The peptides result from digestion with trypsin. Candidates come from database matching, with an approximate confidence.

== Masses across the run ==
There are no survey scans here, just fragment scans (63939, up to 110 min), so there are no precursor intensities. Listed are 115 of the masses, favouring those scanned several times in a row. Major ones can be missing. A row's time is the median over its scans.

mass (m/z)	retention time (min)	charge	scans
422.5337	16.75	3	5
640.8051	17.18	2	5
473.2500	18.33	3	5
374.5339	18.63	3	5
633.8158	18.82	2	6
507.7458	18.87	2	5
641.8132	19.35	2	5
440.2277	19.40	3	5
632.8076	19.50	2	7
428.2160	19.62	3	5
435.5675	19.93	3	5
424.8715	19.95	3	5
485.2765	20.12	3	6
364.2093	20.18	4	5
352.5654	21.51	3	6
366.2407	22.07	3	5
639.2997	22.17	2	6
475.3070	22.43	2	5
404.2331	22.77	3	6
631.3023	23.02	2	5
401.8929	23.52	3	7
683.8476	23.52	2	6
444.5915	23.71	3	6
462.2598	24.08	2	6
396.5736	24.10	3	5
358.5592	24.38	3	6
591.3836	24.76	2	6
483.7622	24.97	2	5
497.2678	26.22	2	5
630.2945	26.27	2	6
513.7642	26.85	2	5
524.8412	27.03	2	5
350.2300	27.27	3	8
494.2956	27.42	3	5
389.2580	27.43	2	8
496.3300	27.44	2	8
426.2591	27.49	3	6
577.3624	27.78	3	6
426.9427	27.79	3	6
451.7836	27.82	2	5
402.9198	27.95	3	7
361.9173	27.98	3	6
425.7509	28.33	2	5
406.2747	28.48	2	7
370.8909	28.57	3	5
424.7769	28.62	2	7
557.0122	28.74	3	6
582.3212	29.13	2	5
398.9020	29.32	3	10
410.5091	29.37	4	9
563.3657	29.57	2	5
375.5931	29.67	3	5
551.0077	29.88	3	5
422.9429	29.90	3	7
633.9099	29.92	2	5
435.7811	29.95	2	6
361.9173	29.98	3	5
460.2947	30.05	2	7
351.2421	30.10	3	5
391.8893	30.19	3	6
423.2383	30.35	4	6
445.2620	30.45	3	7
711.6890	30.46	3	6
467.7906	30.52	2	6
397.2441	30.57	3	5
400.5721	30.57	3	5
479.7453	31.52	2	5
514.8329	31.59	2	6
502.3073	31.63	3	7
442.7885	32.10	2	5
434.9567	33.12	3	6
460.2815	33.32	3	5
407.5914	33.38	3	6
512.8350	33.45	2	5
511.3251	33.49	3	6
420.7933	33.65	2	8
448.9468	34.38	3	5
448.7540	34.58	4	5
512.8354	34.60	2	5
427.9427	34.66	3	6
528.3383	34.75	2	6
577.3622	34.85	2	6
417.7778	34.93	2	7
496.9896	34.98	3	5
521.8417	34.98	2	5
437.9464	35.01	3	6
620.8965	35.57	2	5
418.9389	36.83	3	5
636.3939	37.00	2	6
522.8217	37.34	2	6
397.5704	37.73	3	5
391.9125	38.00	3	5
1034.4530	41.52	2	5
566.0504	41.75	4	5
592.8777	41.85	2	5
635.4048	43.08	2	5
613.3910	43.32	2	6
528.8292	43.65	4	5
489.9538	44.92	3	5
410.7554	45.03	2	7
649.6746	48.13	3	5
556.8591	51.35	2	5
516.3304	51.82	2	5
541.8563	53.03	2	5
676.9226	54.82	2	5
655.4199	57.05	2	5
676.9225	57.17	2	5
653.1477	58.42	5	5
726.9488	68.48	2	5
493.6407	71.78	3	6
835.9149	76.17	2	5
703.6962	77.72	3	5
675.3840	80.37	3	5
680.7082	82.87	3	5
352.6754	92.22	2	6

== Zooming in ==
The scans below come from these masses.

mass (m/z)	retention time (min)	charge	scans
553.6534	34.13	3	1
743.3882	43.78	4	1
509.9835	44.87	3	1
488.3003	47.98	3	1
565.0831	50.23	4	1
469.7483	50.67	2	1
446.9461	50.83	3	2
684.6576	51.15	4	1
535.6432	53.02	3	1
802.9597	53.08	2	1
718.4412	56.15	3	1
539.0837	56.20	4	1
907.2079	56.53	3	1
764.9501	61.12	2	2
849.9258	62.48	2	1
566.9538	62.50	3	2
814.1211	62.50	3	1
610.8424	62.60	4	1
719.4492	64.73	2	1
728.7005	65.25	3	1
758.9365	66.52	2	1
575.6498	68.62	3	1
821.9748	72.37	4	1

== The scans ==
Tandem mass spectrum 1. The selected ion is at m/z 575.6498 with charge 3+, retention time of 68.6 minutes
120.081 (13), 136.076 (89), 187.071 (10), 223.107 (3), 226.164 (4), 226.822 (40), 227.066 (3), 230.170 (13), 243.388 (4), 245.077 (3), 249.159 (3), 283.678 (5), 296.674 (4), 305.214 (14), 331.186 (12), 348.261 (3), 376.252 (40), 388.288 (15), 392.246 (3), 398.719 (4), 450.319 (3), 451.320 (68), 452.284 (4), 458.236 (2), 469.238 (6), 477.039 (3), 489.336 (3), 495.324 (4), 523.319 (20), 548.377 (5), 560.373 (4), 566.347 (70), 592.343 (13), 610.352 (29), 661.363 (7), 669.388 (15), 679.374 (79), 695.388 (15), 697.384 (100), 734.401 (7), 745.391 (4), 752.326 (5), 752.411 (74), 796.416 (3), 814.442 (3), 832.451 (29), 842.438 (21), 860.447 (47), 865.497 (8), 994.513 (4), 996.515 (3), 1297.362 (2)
Marked peaks:
mz,ion
451.320,y1
226.164,y1²⁺
566.347,y2
283.678,y2²⁺
695.388,y3
752.411,y4
865.497,y5
376.252,b1
523.319,b2
610.352,b3
697.384,b4
860.447,b5
734.401,y4-H2O
592.343,b3-H2O
679.374,b4-H2O
842.438,b5-H2O
348.261,a1
495.324,a2
669.388,a4
832.451,a5
187.071,internal-GE
227.066,internal-ED-H2O
245.077,internal-ED
120.081,Imm-F
136.076,Imm-Y
305.214,intact tag
Putative IDs: {"[TMTpro]-AFSSYLGEDK[TMTpro]": "99%"}

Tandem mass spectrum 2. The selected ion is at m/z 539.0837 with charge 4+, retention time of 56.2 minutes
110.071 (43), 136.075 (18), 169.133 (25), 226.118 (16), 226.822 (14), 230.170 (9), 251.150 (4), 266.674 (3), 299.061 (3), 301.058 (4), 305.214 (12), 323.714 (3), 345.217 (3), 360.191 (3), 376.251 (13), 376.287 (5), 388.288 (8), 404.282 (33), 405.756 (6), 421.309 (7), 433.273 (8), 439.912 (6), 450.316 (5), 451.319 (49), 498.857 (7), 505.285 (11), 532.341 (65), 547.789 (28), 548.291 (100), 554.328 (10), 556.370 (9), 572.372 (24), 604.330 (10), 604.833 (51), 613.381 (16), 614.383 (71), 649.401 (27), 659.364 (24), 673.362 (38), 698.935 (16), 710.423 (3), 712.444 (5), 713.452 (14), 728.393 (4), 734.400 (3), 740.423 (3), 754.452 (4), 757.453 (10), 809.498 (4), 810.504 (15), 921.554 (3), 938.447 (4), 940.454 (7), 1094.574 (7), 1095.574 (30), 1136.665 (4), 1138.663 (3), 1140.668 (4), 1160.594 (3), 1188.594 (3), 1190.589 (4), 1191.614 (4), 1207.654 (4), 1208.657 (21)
Marked peaks:
mz,ion
451.319,y1
498.857,y3²⁺
556.370,y4²⁺
649.401,y6²⁺
433.273,y6³⁺
698.935,y7²⁺
404.282,b1
532.341,b2
757.453,b4
754.452,y8-NH3²⁺
740.423,b4-NH3
376.287,a1
734.400,internal-ADDK[TMTpro]
305.214,intact tag
Putative IDs: {"[TMTpro]-VQPQVADDK[TMTpro]LK[TMTpro]": "99%"}
Looks chimeric with: [TMTpro]-LRDQYDLHPVYK[TMTpro], charge 4, m/z 539.56; its peaks: y2 614.383, y3 713.452, y4 810.504, b6 1095.574, b7 1208.657

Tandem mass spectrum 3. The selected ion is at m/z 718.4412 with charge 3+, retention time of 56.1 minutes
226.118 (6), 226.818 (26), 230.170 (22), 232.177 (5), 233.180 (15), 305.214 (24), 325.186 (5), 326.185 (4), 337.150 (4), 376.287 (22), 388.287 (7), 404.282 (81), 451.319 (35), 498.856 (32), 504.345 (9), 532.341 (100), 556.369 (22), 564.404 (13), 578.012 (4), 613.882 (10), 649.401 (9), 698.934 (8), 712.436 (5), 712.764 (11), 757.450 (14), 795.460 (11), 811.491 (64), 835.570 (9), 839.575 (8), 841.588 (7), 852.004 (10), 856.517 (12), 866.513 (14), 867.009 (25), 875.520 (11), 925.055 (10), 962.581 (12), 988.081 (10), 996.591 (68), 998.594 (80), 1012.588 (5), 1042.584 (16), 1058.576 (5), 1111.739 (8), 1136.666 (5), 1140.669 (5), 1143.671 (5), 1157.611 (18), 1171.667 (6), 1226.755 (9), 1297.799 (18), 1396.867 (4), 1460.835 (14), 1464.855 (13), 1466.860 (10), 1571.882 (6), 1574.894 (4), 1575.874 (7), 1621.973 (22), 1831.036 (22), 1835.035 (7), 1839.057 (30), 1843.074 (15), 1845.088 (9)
Same neutral mass as scan 2, at another charge and at about the same time. Shared peaks include scan 2's b1, b2, b4, y1, y3²⁺, y4²⁺, y6²⁺ and y7²⁺.
Marked peaks:
mz,ion
451.319,y1
564.404,y2
498.856,y3²⁺
1111.739,y4
556.369,y4²⁺
1226.755,y5
613.882,y5²⁺
1297.799,y6
649.401,y6²⁺
1396.867,y7
698.934,y7²⁺
1621.973,y9
811.491,y9²⁺
875.520,y10²⁺
404.282,b1
532.341,b2
757.450,b4
856.517,b5
1042.584,b7
1157.611,b8
795.460,b9²⁺
852.004,b10²⁺
866.513,y10-H2O²⁺
867.009,y10-NH3²⁺
376.287,a1
504.345,a2
712.436,parent-H2O³⁺
712.764,parent-NH3³⁺
226.118,internal-QP
325.186,internal-PQV
305.214,intact tag
Putative IDs: {"[TMTpro]-VQPQVADDK[TMTpro]LK[TMTpro]": "99%"}

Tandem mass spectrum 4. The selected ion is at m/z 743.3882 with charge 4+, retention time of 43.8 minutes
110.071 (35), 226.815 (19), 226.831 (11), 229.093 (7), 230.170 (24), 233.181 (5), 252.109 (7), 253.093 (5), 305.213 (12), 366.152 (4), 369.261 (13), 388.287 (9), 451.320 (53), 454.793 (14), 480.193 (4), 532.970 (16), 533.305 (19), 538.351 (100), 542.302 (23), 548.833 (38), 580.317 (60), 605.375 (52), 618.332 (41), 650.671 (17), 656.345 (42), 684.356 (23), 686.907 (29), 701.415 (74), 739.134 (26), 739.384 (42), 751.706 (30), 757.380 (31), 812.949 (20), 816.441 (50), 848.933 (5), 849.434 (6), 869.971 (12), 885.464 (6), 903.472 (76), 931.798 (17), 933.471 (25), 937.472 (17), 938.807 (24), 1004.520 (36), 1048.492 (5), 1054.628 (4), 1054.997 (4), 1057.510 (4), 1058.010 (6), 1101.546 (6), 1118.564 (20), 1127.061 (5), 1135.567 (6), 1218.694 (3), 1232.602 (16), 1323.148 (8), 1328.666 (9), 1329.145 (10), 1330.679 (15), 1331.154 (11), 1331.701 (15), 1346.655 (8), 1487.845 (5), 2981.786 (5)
Marked peaks:
mz,ion
451.320,y1
538.351,y2
701.415,y3
816.441,y4
903.472,y5
1004.520,y6
1118.564,y7
1232.602,y8
1346.655,y9
369.261,b1²⁺
454.793,b3²⁺
548.833,b5²⁺
605.375,b6²⁺
686.907,b7²⁺
1487.845,b8
812.949,b9²⁺
542.302,b9³⁺
869.971,b10²⁺
580.317,b10³⁺
618.332,b11³⁺
656.345,b12³⁺
1135.567,b15²⁺
757.380,b15³⁺
885.464,y5-H2O
1101.546,y7-NH3
1127.061,b15-NH3²⁺
739.134,parent-NH3⁴⁺
229.093,internal-NN
252.109,internal-HN
253.093,internal-DH
366.152,internal-HNN
480.193,internal-HNNN
110.071,Imm-H
305.213,intact tag
739.384,parent-NH3⁴⁺ iso1
Putative IDs: {"[TMTpro]-K[TMTpro]GNTSLYDHNNNTSDYSK[TMTpro]": "99%"}

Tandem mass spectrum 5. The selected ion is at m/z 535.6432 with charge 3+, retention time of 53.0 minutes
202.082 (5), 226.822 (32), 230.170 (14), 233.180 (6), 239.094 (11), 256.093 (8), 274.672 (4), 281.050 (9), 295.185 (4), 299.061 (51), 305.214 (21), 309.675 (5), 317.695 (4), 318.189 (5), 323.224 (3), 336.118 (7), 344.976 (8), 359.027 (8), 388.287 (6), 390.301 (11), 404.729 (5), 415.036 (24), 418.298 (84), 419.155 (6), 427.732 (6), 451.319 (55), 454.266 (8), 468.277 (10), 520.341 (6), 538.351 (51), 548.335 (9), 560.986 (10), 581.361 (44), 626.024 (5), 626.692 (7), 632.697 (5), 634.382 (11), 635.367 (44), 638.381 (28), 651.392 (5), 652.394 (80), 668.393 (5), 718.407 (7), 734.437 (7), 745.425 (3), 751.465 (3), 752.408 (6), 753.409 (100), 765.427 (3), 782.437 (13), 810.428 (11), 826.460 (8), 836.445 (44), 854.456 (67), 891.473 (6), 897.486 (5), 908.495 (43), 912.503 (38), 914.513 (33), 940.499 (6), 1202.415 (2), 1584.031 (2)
Marked peaks:
mz,ion
451.319,y1
538.351,y2
652.394,y3
751.465,y4
418.298,b1
581.361,b2
638.381,b3
753.409,b4
854.456,b5
520.341,y2-H2O
634.382,y3-H2O
635.367,y3-NH3
317.695,y3-H2O²⁺
318.189,y3-NH3²⁺
734.437,y4-NH3
836.445,b5-H2O
390.301,a1
826.460,a5
202.082,internal-NS
336.118,internal-YGD
305.214,intact tag
Putative IDs: {"[TMTpro]-IYGDTVNSK[TMTpro]": "99%"}

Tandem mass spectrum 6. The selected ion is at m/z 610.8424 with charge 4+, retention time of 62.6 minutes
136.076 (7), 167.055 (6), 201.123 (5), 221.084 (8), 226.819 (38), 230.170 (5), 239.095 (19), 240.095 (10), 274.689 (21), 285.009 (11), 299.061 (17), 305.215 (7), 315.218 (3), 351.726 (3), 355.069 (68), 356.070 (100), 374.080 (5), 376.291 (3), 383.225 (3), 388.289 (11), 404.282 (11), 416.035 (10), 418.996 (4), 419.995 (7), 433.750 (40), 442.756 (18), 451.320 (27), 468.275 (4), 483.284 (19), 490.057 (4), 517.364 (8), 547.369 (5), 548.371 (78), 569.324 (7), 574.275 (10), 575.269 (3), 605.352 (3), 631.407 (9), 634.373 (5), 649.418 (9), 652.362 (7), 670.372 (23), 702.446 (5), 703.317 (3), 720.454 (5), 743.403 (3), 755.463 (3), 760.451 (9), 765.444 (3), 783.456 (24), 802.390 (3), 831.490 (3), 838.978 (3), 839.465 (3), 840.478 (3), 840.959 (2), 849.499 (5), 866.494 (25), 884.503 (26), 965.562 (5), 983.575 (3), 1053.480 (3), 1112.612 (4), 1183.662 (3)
Marked peaks:
mz,ion
574.275,y5
703.317,y6
802.390,y7
840.959,y12²⁺
404.282,b1
517.364,b2
631.407,b3
760.451,b4
840.478,b5-NH3
376.291,a1
136.076,Imm-Y
305.215,intact tag
Putative IDs: {"[TMTpro]-VINEPVK[TMTpro]YSVEPNGMR": "90%"}

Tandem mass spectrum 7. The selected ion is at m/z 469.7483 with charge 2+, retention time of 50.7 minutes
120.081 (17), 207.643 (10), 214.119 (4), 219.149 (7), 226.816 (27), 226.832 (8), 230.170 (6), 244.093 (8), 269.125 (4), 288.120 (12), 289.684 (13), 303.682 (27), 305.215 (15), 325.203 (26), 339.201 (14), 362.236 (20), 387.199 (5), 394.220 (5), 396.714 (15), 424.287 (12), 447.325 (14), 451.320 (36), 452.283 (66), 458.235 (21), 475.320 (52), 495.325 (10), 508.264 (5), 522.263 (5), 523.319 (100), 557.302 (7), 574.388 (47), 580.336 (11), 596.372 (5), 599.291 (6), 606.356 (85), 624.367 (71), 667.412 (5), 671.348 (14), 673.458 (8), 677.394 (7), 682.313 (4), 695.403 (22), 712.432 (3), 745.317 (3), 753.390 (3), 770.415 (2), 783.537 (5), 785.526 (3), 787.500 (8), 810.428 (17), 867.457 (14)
Marked peaks: -
Putative IDs: no confident match

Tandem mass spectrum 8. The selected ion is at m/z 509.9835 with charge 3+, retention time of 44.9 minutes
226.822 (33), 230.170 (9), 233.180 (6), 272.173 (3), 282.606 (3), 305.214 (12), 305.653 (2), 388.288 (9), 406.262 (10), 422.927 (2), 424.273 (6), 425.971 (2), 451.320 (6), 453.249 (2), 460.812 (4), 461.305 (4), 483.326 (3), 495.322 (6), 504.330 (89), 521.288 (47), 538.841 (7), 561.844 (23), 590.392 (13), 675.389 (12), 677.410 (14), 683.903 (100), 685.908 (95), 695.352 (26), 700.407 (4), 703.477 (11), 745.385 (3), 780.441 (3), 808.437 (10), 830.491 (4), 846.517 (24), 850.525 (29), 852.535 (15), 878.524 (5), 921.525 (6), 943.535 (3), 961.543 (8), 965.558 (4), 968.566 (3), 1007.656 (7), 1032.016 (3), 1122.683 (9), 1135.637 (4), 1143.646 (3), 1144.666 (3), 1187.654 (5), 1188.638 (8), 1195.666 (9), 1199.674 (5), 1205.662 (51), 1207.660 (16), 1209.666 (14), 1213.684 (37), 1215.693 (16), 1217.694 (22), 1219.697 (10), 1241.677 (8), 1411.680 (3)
Marked peaks:
mz,ion
460.812,y5²⁺
1007.656,y6
504.330,y6²⁺
1122.683,y7
561.844,y7²⁺
406.262,b1
521.288,b2
695.352,b4
808.437,b5
921.525,b6
677.410,b7²⁺
590.392,y2-NH3
703.477,y3-NH3
495.322,y6-H2O²⁺
780.441,a5
305.214,intact tag
Putative IDs: {"[TMTpro]-TN[Deamidated]SSIIK[TMTpro]R": "99%"}

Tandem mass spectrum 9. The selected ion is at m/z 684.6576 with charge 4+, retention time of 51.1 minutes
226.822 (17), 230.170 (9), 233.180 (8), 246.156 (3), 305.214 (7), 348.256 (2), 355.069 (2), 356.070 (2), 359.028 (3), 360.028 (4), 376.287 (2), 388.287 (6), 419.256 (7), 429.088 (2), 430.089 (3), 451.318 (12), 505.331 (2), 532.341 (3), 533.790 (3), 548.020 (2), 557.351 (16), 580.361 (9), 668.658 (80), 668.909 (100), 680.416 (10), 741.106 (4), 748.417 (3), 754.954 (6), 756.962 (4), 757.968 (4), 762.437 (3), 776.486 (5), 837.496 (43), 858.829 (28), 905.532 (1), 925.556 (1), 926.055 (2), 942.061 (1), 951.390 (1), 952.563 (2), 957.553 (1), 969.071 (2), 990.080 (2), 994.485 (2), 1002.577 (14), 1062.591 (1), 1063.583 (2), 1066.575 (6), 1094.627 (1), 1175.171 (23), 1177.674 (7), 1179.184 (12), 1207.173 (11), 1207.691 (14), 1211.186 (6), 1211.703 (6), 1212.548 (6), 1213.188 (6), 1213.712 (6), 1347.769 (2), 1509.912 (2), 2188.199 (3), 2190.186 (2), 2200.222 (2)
Marked peaks:
mz,ion
451.318,y1
580.361,y2
1066.575,y6
533.790,y6²⁺
419.256,b1
532.341,b2
748.417,b4
557.351,b7³⁺
762.437,b12³⁺
776.486,y4-CH4SO
1002.577,y6-CH4SO
668.658,parent-CH4SO⁴⁺
305.214,intact tag
668.909,parent-CH4SO⁴⁺ iso1
Putative IDs: {"[TMTpro]-NLESGK[TMTpro]K[TMTpro]PEM[Oxidation]IEK[TMTpro]": "90%"}

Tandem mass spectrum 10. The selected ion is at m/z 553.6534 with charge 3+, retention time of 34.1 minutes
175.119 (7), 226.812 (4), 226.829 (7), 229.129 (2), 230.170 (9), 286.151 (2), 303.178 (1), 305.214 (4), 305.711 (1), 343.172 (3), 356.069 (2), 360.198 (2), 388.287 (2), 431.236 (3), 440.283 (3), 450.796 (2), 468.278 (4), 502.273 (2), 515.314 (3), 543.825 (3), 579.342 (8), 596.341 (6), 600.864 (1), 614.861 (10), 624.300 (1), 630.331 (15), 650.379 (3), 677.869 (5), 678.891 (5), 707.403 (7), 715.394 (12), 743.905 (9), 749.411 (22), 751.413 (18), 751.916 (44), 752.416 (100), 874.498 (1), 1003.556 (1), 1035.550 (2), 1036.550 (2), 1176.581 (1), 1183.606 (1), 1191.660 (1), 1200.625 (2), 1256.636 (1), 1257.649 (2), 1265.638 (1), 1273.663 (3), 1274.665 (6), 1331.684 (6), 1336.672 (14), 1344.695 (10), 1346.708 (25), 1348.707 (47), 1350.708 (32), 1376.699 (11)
Marked peaks:
mz,ion
175.119,y1
303.178,y3
360.198,y4
431.236,y5
502.273,y6
630.331,y8
596.341,y10²⁺
468.278,b1
450.796,b2²⁺
515.314,b3²⁺
543.825,b4²⁺
579.342,b5²⁺
614.861,b6²⁺
650.379,b7²⁺
678.891,b8²⁺
707.403,b9²⁺
229.129,y2-NH3
286.151,y3-NH3
343.172,y4-NH3
440.283,a1
305.214,intact tag
Putative IDs: {"[TMTpro]-YK[TMTpro]EGAAAGGAR": "99%"}

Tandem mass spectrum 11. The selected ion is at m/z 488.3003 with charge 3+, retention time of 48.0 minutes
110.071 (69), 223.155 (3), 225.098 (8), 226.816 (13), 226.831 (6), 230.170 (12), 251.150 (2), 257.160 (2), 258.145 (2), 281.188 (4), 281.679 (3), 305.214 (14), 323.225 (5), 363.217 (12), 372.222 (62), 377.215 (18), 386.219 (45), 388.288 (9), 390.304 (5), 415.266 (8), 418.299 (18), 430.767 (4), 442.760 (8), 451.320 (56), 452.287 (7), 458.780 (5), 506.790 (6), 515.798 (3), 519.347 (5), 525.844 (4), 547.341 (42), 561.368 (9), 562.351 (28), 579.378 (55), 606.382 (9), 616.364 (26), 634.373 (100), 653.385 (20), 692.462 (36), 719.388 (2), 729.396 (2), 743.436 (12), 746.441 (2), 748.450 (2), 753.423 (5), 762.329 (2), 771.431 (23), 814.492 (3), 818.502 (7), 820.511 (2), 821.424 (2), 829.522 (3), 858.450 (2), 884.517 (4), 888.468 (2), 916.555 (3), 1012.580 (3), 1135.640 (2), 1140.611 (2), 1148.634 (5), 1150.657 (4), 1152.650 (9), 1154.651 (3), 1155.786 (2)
Marked peaks:
mz,ion
451.320,y1
579.378,y2
692.462,y3
829.522,y4
415.266,y4²⁺
916.555,y5
458.780,y5²⁺
418.299,b1
547.341,b2
634.373,b3
771.431,b4
386.219,b4²⁺
884.517,b5
442.760,b5²⁺
1012.580,b6
506.790,b6²⁺
561.368,y2-H2O
562.351,y2-NH3
281.679,y2-NH3²⁺
616.364,b3-H2O
753.423,b4-H2O
377.215,b4-H2O²⁺
390.304,a1
519.347,a2
606.382,a3
743.436,a4
223.155,internal-HL-CO
225.098,internal-SH
251.150,internal-HL
110.071,Imm-H
305.214,intact tag
Putative IDs: {"[TMTpro]-LESHLQK[TMTpro]": "99%"}

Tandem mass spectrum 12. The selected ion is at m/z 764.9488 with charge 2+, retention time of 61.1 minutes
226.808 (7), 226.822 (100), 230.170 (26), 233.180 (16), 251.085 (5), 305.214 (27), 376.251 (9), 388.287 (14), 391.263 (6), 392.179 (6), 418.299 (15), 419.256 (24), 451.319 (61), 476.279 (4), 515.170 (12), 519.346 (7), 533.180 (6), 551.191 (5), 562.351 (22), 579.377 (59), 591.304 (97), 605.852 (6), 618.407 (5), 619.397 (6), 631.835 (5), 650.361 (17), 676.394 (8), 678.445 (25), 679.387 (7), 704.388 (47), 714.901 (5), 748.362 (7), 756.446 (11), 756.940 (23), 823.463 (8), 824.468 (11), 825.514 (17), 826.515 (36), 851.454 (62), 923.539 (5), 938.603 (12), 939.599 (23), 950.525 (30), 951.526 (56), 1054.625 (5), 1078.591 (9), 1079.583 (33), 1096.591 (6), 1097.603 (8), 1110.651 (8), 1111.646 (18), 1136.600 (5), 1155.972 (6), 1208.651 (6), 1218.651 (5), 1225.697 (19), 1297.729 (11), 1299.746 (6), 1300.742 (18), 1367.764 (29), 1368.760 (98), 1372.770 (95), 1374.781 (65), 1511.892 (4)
Marked peaks:
mz,ion
451.319,y1
579.377,y2
678.445,y3
825.514,y4
938.603,y5
1110.651,y7
419.256,b1
476.279,b2
591.304,b3
704.388,b4
851.454,b5
950.525,b6
1078.591,b7
562.351,y2-NH3
391.263,a1
676.394,a4
823.463,a5
305.214,intact tag
Putative IDs: {"[TMTpro]-NGDIFVQK[TMTpro]": "99%"}

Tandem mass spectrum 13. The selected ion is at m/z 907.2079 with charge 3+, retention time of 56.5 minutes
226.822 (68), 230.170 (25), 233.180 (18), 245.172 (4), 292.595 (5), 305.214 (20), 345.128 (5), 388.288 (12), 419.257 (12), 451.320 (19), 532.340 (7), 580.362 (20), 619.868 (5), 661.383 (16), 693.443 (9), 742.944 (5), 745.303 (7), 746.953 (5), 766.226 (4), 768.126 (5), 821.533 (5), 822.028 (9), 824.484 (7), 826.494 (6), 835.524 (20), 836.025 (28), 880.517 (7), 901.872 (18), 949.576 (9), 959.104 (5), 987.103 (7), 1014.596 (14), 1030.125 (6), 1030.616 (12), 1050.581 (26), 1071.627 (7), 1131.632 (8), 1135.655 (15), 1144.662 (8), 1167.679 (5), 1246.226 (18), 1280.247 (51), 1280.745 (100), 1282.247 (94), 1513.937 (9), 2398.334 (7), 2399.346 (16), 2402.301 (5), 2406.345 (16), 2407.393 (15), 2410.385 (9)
Compared with scan 9, the neutral mass is about 16.00 Da lighter. Recurring here: that scan's b1, b2, y1 and y2. Moved by the same mass: that scan's y6 to 1050.581.
Marked peaks:
mz,ion
451.320,y1
580.362,y2
693.443,y3
824.484,y4
1050.581,y6
1030.125,y10²⁺
419.257,b1
532.340,b2
661.383,b3
835.524,b7²⁺
949.576,y8-NH3²⁺
305.214,intact tag
836.025,b7²⁺ iso1
Putative IDs: {"[TMTpro]-NLESGK[TMTpro]K[TMTpro]PEMIEK[TMTpro]": "99%"}

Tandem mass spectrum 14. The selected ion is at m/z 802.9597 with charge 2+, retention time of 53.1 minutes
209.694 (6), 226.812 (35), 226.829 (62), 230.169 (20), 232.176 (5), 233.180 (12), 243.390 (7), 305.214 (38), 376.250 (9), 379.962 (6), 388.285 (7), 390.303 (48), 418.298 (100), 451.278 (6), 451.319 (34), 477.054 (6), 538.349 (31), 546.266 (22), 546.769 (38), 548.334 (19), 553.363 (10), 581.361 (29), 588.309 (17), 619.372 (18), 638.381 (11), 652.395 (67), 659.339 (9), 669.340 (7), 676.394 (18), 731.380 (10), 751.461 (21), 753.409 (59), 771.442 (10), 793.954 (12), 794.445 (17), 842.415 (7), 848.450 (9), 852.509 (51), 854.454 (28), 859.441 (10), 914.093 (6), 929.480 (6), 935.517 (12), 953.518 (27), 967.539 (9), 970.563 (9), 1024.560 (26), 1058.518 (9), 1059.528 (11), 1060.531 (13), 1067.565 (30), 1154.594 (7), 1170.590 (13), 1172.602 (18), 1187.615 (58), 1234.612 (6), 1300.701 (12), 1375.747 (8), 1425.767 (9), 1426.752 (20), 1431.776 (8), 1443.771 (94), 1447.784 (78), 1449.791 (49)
Same neutral mass as scan 5, in a different charge state and at about the same time. The peaks in common include scan 5's b2, b3, b4, b5, y1, y2, y3 and y4.
Marked peaks:
mz,ion
451.319,y1
538.349,y2
652.395,y3
751.461,y4
852.509,y5
967.539,y6
1024.560,y7
1187.615,y8
418.298,b1
581.361,b2
638.381,b3
753.409,b4
854.454,b5
953.518,b6
1067.565,b7
1154.594,b8
1170.590,y8-NH3
935.517,b6-H2O
390.303,a1
553.363,a2
793.954,parent-H2O²⁺
794.445,parent-NH3²⁺
305.214,intact tag
Putative IDs: {"[TMTpro]-IYGDTVNSK[TMTpro]": "99%"}

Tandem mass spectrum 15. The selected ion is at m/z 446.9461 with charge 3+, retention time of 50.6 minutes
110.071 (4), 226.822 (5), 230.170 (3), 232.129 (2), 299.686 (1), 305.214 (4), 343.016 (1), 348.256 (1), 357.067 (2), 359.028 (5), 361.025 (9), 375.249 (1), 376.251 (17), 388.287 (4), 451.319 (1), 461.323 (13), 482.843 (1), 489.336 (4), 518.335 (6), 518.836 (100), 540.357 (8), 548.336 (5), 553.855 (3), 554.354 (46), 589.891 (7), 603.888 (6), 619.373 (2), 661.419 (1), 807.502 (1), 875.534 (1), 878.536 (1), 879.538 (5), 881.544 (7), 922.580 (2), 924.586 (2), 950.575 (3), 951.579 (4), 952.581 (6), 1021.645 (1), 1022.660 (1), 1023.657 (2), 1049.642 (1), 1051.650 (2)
Marked peaks:
mz,ion
232.129,y2
376.251,b1
489.336,b2
461.323,b3²⁺
518.836,b4²⁺
554.354,b5²⁺
603.888,b6²⁺
348.256,a1
548.336,internal-K[TMTpro]D
619.373,internal-K[TMTpro]DA
661.419,internal-LK[TMTpro]D
305.214,intact tag
Putative IDs: {"[TMTpro]-ALK[TMTpro]DAVN": "99%"}

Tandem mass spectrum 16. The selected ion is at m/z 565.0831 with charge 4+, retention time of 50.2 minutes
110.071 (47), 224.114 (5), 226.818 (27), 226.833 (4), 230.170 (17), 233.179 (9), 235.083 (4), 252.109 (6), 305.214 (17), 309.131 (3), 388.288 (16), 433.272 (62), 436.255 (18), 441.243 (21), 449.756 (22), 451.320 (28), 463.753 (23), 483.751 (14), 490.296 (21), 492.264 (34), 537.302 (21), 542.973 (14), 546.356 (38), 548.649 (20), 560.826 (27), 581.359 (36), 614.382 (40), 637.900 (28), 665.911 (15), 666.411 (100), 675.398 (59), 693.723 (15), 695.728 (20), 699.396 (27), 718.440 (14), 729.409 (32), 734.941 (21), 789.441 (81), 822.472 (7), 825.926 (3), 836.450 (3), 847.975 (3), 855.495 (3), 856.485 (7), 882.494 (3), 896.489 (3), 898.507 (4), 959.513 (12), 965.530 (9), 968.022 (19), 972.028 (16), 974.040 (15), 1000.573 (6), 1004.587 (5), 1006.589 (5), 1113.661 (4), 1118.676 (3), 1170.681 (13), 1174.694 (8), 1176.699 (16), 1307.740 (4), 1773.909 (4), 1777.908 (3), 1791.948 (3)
Marked peaks:
mz,ion
451.320,y1
614.382,y2
729.409,y3
581.359,y4²⁺
637.900,y5²⁺
666.411,y6²⁺
734.941,y7²⁺
490.296,y7³⁺
856.485,y9²⁺
433.272,b1
546.356,b2
675.398,b3
789.441,b4
463.753,b5²⁺
492.264,b6²⁺
822.472,b9²⁺
548.649,b9³⁺
847.975,y9-NH3²⁺
483.751,b6-NH3²⁺
560.826,parent-NH3⁴⁺
224.114,internal-NH-CO
252.109,internal-NH
309.131,internal-NHG
718.440,internal-GLK[TMTpro]D
110.071,Imm-H
305.214,intact tag
Putative IDs: {"[TMTpro]-QLENHGLK[TMTpro]DYK[TMTpro]": "99%"}

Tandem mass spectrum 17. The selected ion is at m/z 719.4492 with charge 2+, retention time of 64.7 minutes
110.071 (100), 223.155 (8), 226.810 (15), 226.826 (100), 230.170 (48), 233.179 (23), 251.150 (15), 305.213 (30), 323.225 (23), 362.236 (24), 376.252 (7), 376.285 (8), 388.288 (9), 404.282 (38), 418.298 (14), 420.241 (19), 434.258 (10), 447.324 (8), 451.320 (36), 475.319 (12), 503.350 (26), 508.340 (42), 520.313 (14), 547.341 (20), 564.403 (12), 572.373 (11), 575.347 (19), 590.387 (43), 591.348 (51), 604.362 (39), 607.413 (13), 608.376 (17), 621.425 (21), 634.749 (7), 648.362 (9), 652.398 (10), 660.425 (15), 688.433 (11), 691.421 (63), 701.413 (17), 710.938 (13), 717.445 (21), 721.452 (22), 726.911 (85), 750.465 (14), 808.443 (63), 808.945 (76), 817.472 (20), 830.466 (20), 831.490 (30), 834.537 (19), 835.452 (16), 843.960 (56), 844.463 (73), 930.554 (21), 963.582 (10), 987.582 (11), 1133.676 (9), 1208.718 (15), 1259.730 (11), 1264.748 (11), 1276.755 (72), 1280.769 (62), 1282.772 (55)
Marked peaks:
mz,ion
451.320,y1
508.340,y2
607.413,y3
721.452,y4
834.537,y5
963.582,y6
362.236,b1
475.319,b2
604.362,b3
717.445,b4
831.490,b5
930.554,b6
987.582,b7
590.387,y3-NH3
447.324,a2
710.938,parent-NH3²⁺
305.213,intact tag
Putative IDs: {"[TMTpro]-GLEINVGK[TMTpro]": "99%"}

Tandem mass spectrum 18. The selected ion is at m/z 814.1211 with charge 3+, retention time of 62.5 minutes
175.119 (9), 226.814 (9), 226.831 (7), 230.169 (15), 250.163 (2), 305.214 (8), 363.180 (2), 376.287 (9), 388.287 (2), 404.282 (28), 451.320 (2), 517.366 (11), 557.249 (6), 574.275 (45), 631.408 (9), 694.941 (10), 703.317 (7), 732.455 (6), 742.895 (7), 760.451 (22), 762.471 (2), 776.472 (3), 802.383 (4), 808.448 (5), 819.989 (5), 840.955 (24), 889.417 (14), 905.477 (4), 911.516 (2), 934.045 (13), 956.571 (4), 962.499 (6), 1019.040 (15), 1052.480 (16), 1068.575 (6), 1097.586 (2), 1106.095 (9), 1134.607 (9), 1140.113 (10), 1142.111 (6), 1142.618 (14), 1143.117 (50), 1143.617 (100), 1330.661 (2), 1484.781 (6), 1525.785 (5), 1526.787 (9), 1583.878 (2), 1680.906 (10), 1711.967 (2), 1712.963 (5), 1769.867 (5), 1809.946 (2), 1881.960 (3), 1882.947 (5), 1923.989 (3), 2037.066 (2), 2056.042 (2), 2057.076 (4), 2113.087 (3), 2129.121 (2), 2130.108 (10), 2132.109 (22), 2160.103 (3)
Same neutral mass as scan 6, in a different charge state and at about the same time. Shared peaks include that scan's b1, b2, b3, b4, y5, y6, y7 and y12²⁺.
Marked peaks:
mz,ion
175.119,y1
363.180,y3
574.275,y5
703.317,y6
802.383,y7
889.417,y8
1052.480,y9
1484.781,y10
742.895,y10²⁺
1680.906,y12
840.955,y12²⁺
1809.946,y13
905.477,y13²⁺
1923.989,y14
962.499,y14²⁺
2037.066,y15
1019.040,y15²⁺
404.282,b1
517.366,b2
631.408,b3
760.451,b4
956.571,b6
694.941,b7²⁺
776.472,b8²⁺
819.989,b9²⁺
934.045,b11²⁺
557.249,y5-NH3
376.287,a1
732.455,a4
808.448,parent-NH3³⁺
305.214,intact tag
Putative IDs: {"[TMTpro]-VINEPVK[TMTpro]YSVEPNGMR": "99%"}

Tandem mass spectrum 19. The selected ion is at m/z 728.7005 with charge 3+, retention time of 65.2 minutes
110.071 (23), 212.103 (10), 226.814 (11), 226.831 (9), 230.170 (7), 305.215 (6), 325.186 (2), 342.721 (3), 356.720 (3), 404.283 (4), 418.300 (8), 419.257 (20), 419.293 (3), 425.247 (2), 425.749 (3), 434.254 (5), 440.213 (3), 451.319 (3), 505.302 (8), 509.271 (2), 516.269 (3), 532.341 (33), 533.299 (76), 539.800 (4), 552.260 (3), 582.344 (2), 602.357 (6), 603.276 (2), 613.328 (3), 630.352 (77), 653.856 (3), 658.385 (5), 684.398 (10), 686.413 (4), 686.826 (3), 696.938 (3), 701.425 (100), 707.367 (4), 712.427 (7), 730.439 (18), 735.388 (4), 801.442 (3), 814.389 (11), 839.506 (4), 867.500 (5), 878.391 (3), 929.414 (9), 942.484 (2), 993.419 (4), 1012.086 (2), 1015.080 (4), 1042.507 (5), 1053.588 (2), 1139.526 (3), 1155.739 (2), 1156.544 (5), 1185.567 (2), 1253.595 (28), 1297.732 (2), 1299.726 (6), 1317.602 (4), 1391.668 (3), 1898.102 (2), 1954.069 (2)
Marked peaks:
mz,ion
878.391,y6
993.419,y7
1317.602,y10
418.300,b1
532.341,b2
730.439,b4
867.500,b5
434.254,b5²⁺
539.800,b7²⁺
653.856,b9²⁺
735.388,b10²⁺
552.260,y4-CH4SO
814.389,y6-CH4SO
929.414,y7-CH4SO
1042.507,y8-CH4SO
1156.544,y9-CH4SO
1253.595,y10-CH4SO
712.427,b4-H2O
425.247,b5-H2O²⁺
839.506,a5
707.367,parent-CH4SO³⁺
325.186,internal-PNI
440.213,internal-PNID
603.276,internal-PNIDY
110.071,Imm-H
305.215,intact tag
Putative IDs: {"[TMTpro]-LNPTHPNIDYVM[Oxidation]YMR": "55%", "[TMTpro]-LNPTHPNIDYVMYM[Oxidation]R": "45%"}

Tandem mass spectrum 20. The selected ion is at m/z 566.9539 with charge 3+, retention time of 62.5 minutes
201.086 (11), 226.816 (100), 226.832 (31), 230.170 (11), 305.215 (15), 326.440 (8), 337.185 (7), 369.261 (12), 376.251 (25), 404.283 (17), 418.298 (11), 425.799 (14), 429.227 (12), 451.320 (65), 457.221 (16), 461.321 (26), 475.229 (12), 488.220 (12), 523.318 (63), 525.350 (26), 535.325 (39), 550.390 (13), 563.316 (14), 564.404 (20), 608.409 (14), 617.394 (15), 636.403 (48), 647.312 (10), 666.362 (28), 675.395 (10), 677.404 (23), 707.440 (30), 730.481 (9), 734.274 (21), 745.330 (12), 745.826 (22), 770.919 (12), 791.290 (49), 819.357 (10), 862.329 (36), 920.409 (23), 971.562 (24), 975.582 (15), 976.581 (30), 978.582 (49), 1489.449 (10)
Marked peaks:
mz,ion
647.312,y6
819.357,y8
920.409,y9
404.283,b1
535.325,b2
666.362,b3
305.215,intact tag
Putative IDs: {"[TMTpro]-VMMLTGDNEGTAR": "90%"}

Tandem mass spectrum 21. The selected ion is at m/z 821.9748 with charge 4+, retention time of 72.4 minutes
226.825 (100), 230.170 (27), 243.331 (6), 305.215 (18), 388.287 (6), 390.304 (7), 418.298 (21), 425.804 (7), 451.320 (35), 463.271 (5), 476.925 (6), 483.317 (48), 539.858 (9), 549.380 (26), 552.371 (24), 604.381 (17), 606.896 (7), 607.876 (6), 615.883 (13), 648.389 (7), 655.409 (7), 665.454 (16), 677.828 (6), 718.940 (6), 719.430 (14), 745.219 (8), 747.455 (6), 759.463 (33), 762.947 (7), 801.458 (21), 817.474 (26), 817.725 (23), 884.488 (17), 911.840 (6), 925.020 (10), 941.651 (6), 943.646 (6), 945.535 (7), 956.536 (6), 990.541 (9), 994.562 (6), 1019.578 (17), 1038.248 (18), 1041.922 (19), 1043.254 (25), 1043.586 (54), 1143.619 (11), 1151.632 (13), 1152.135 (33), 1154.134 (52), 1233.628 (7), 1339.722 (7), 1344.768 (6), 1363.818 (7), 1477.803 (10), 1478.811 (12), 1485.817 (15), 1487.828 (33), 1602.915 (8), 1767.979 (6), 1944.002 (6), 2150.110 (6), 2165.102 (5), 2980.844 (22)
Marked peaks:
mz,ion
451.320,y1
552.371,y2
665.454,y3
549.380,y4²⁺
606.896,y5²⁺
759.463,y8²⁺
956.536,y17³⁺
418.298,b1
425.804,b2²⁺
483.317,b3²⁺
539.858,b4²⁺
604.381,b5²⁺
719.430,b7²⁺
762.947,b8²⁺
1767.979,b10
884.488,b10²⁺
911.840,b16³⁺
945.535,b17³⁺
1151.632,y15-H2O²⁺
1152.135,y15-NH3²⁺
390.304,a1
817.474,parent-H2O⁴⁺
817.725,parent-NH3⁴⁺
305.215,intact tag
Putative IDs: {"[TMTpro]-LK[TMTpro]DLETQ[Deamidated]SQDGTFDK[TMTpro]LTK[TMTpro]": "60%", "[TMTpro]-LK[TMTpro]DLETQSQ[Deamidated]DGTFDK[TMTpro]LTK[TMTpro]": "25%"}

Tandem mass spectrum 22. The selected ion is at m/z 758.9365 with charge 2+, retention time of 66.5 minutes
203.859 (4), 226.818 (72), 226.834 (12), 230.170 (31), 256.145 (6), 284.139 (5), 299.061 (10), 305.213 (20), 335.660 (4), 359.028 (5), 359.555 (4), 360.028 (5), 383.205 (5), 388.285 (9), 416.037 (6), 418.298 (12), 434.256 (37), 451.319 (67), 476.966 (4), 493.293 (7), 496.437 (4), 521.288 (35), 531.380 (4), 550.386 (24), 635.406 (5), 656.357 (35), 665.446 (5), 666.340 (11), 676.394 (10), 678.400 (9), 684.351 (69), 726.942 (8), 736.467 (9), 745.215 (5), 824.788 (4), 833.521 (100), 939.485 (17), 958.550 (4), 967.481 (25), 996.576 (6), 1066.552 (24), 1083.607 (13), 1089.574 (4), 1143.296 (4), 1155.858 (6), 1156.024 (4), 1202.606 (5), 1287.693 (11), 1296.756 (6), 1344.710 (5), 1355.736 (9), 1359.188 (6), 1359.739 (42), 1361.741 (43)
Marked peaks:
mz,ion
451.319,y1
550.386,y2
736.467,y3
833.521,y4
996.576,y5
1083.607,y6
434.256,b1
521.288,b2
684.351,b3
967.481,b5
1066.552,b6
666.340,b3-H2O
493.293,a2
656.357,a3
939.485,a5
256.145,internal-PW-CO
284.139,internal-PW
383.205,internal-PWV
305.213,intact tag
Putative IDs: {"[TMTpro]-ESYPWVK[TMTpro]": "99%"}

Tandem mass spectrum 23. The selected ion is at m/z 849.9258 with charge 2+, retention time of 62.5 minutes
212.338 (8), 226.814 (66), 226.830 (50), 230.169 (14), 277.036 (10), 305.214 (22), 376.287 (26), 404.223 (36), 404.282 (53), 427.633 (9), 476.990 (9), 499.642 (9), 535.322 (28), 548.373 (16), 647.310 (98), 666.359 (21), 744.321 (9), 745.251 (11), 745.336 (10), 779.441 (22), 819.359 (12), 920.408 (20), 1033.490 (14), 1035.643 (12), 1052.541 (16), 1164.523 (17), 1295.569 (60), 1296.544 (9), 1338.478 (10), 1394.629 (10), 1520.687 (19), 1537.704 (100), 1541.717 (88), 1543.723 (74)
The same neutral mass as scan 20, at another charge and at about the same time. The peaks in common include scan 20's b1, b2, b3, y6, y8 and y9.
Marked peaks:
mz,ion
404.223,y4
647.310,y6
819.359,y8
920.408,y9
1033.490,y10
1164.523,y11
1295.569,y12
404.282,b1
535.322,b2
666.359,b3
779.441,b4
1052.541,b7
744.321,y7-H2O
376.287,a1
305.214,intact tag
Putative IDs: {"[TMTpro]-VMMLTGDNEGTAR": "99%"}

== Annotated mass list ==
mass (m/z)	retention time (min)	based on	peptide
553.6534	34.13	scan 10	[TMTpro]-YK[TMTpro]EGAAAGGAR
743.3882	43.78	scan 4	[TMTpro]-K[TMTpro]GNTSLYDHNNNTSDYSK[TMTpro]
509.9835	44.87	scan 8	[TMTpro]-TN[Deamidated]SSIIK[TMTpro]R
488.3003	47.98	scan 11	[TMTpro]-LESHLQK[TMTpro]
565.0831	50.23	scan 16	[TMTpro]-QLENHGLK[TMTpro]DYK[TMTpro]
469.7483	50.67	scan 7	unknown
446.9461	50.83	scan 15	[TMTpro]-ALK[TMTpro]DAVN
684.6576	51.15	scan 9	[TMTpro]-NLESGK[TMTpro]K[TMTpro]PEM[Oxidation]IEK[TMTpro]
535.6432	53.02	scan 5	[TMTpro]-IYGDTVNSK[TMTpro]
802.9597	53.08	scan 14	[TMTpro]-IYGDTVNSK[TMTpro]
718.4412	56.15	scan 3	[TMTpro]-VQPQVADDK[TMTpro]LK[TMTpro]
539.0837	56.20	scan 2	[TMTpro]-VQPQVADDK[TMTpro]LK[TMTpro]
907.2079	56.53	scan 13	[TMTpro]-NLESGK[TMTpro]K[TMTpro]PEMIEK[TMTpro]
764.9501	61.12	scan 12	[TMTpro]-NGDIFVQK[TMTpro]
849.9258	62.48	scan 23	[TMTpro]-VMMLTGDNEGTAR
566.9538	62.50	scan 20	[TMTpro]-VMMLTGDNEGTAR
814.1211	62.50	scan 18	[TMTpro]-VINEPVK[TMTpro]YSVEPNGMR
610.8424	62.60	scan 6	[TMTpro]-VINEPVK[TMTpro]YSVEPNGMR
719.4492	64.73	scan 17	[TMTpro]-GLEINVGK[TMTpro]
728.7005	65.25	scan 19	[TMTpro]-LNPTHPNIDYVM[Oxidation]YMR (site uncertain)
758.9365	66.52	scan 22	[TMTpro]-ESYPWVK[TMTpro]
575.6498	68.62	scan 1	[TMTpro]-AFSSYLGEDK[TMTpro]
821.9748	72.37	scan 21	[TMTpro]-LK[TMTpro]DLETQ[Deamidated]SQDGTFDK[TMTpro]LTK[TMTpro] (site uncertain)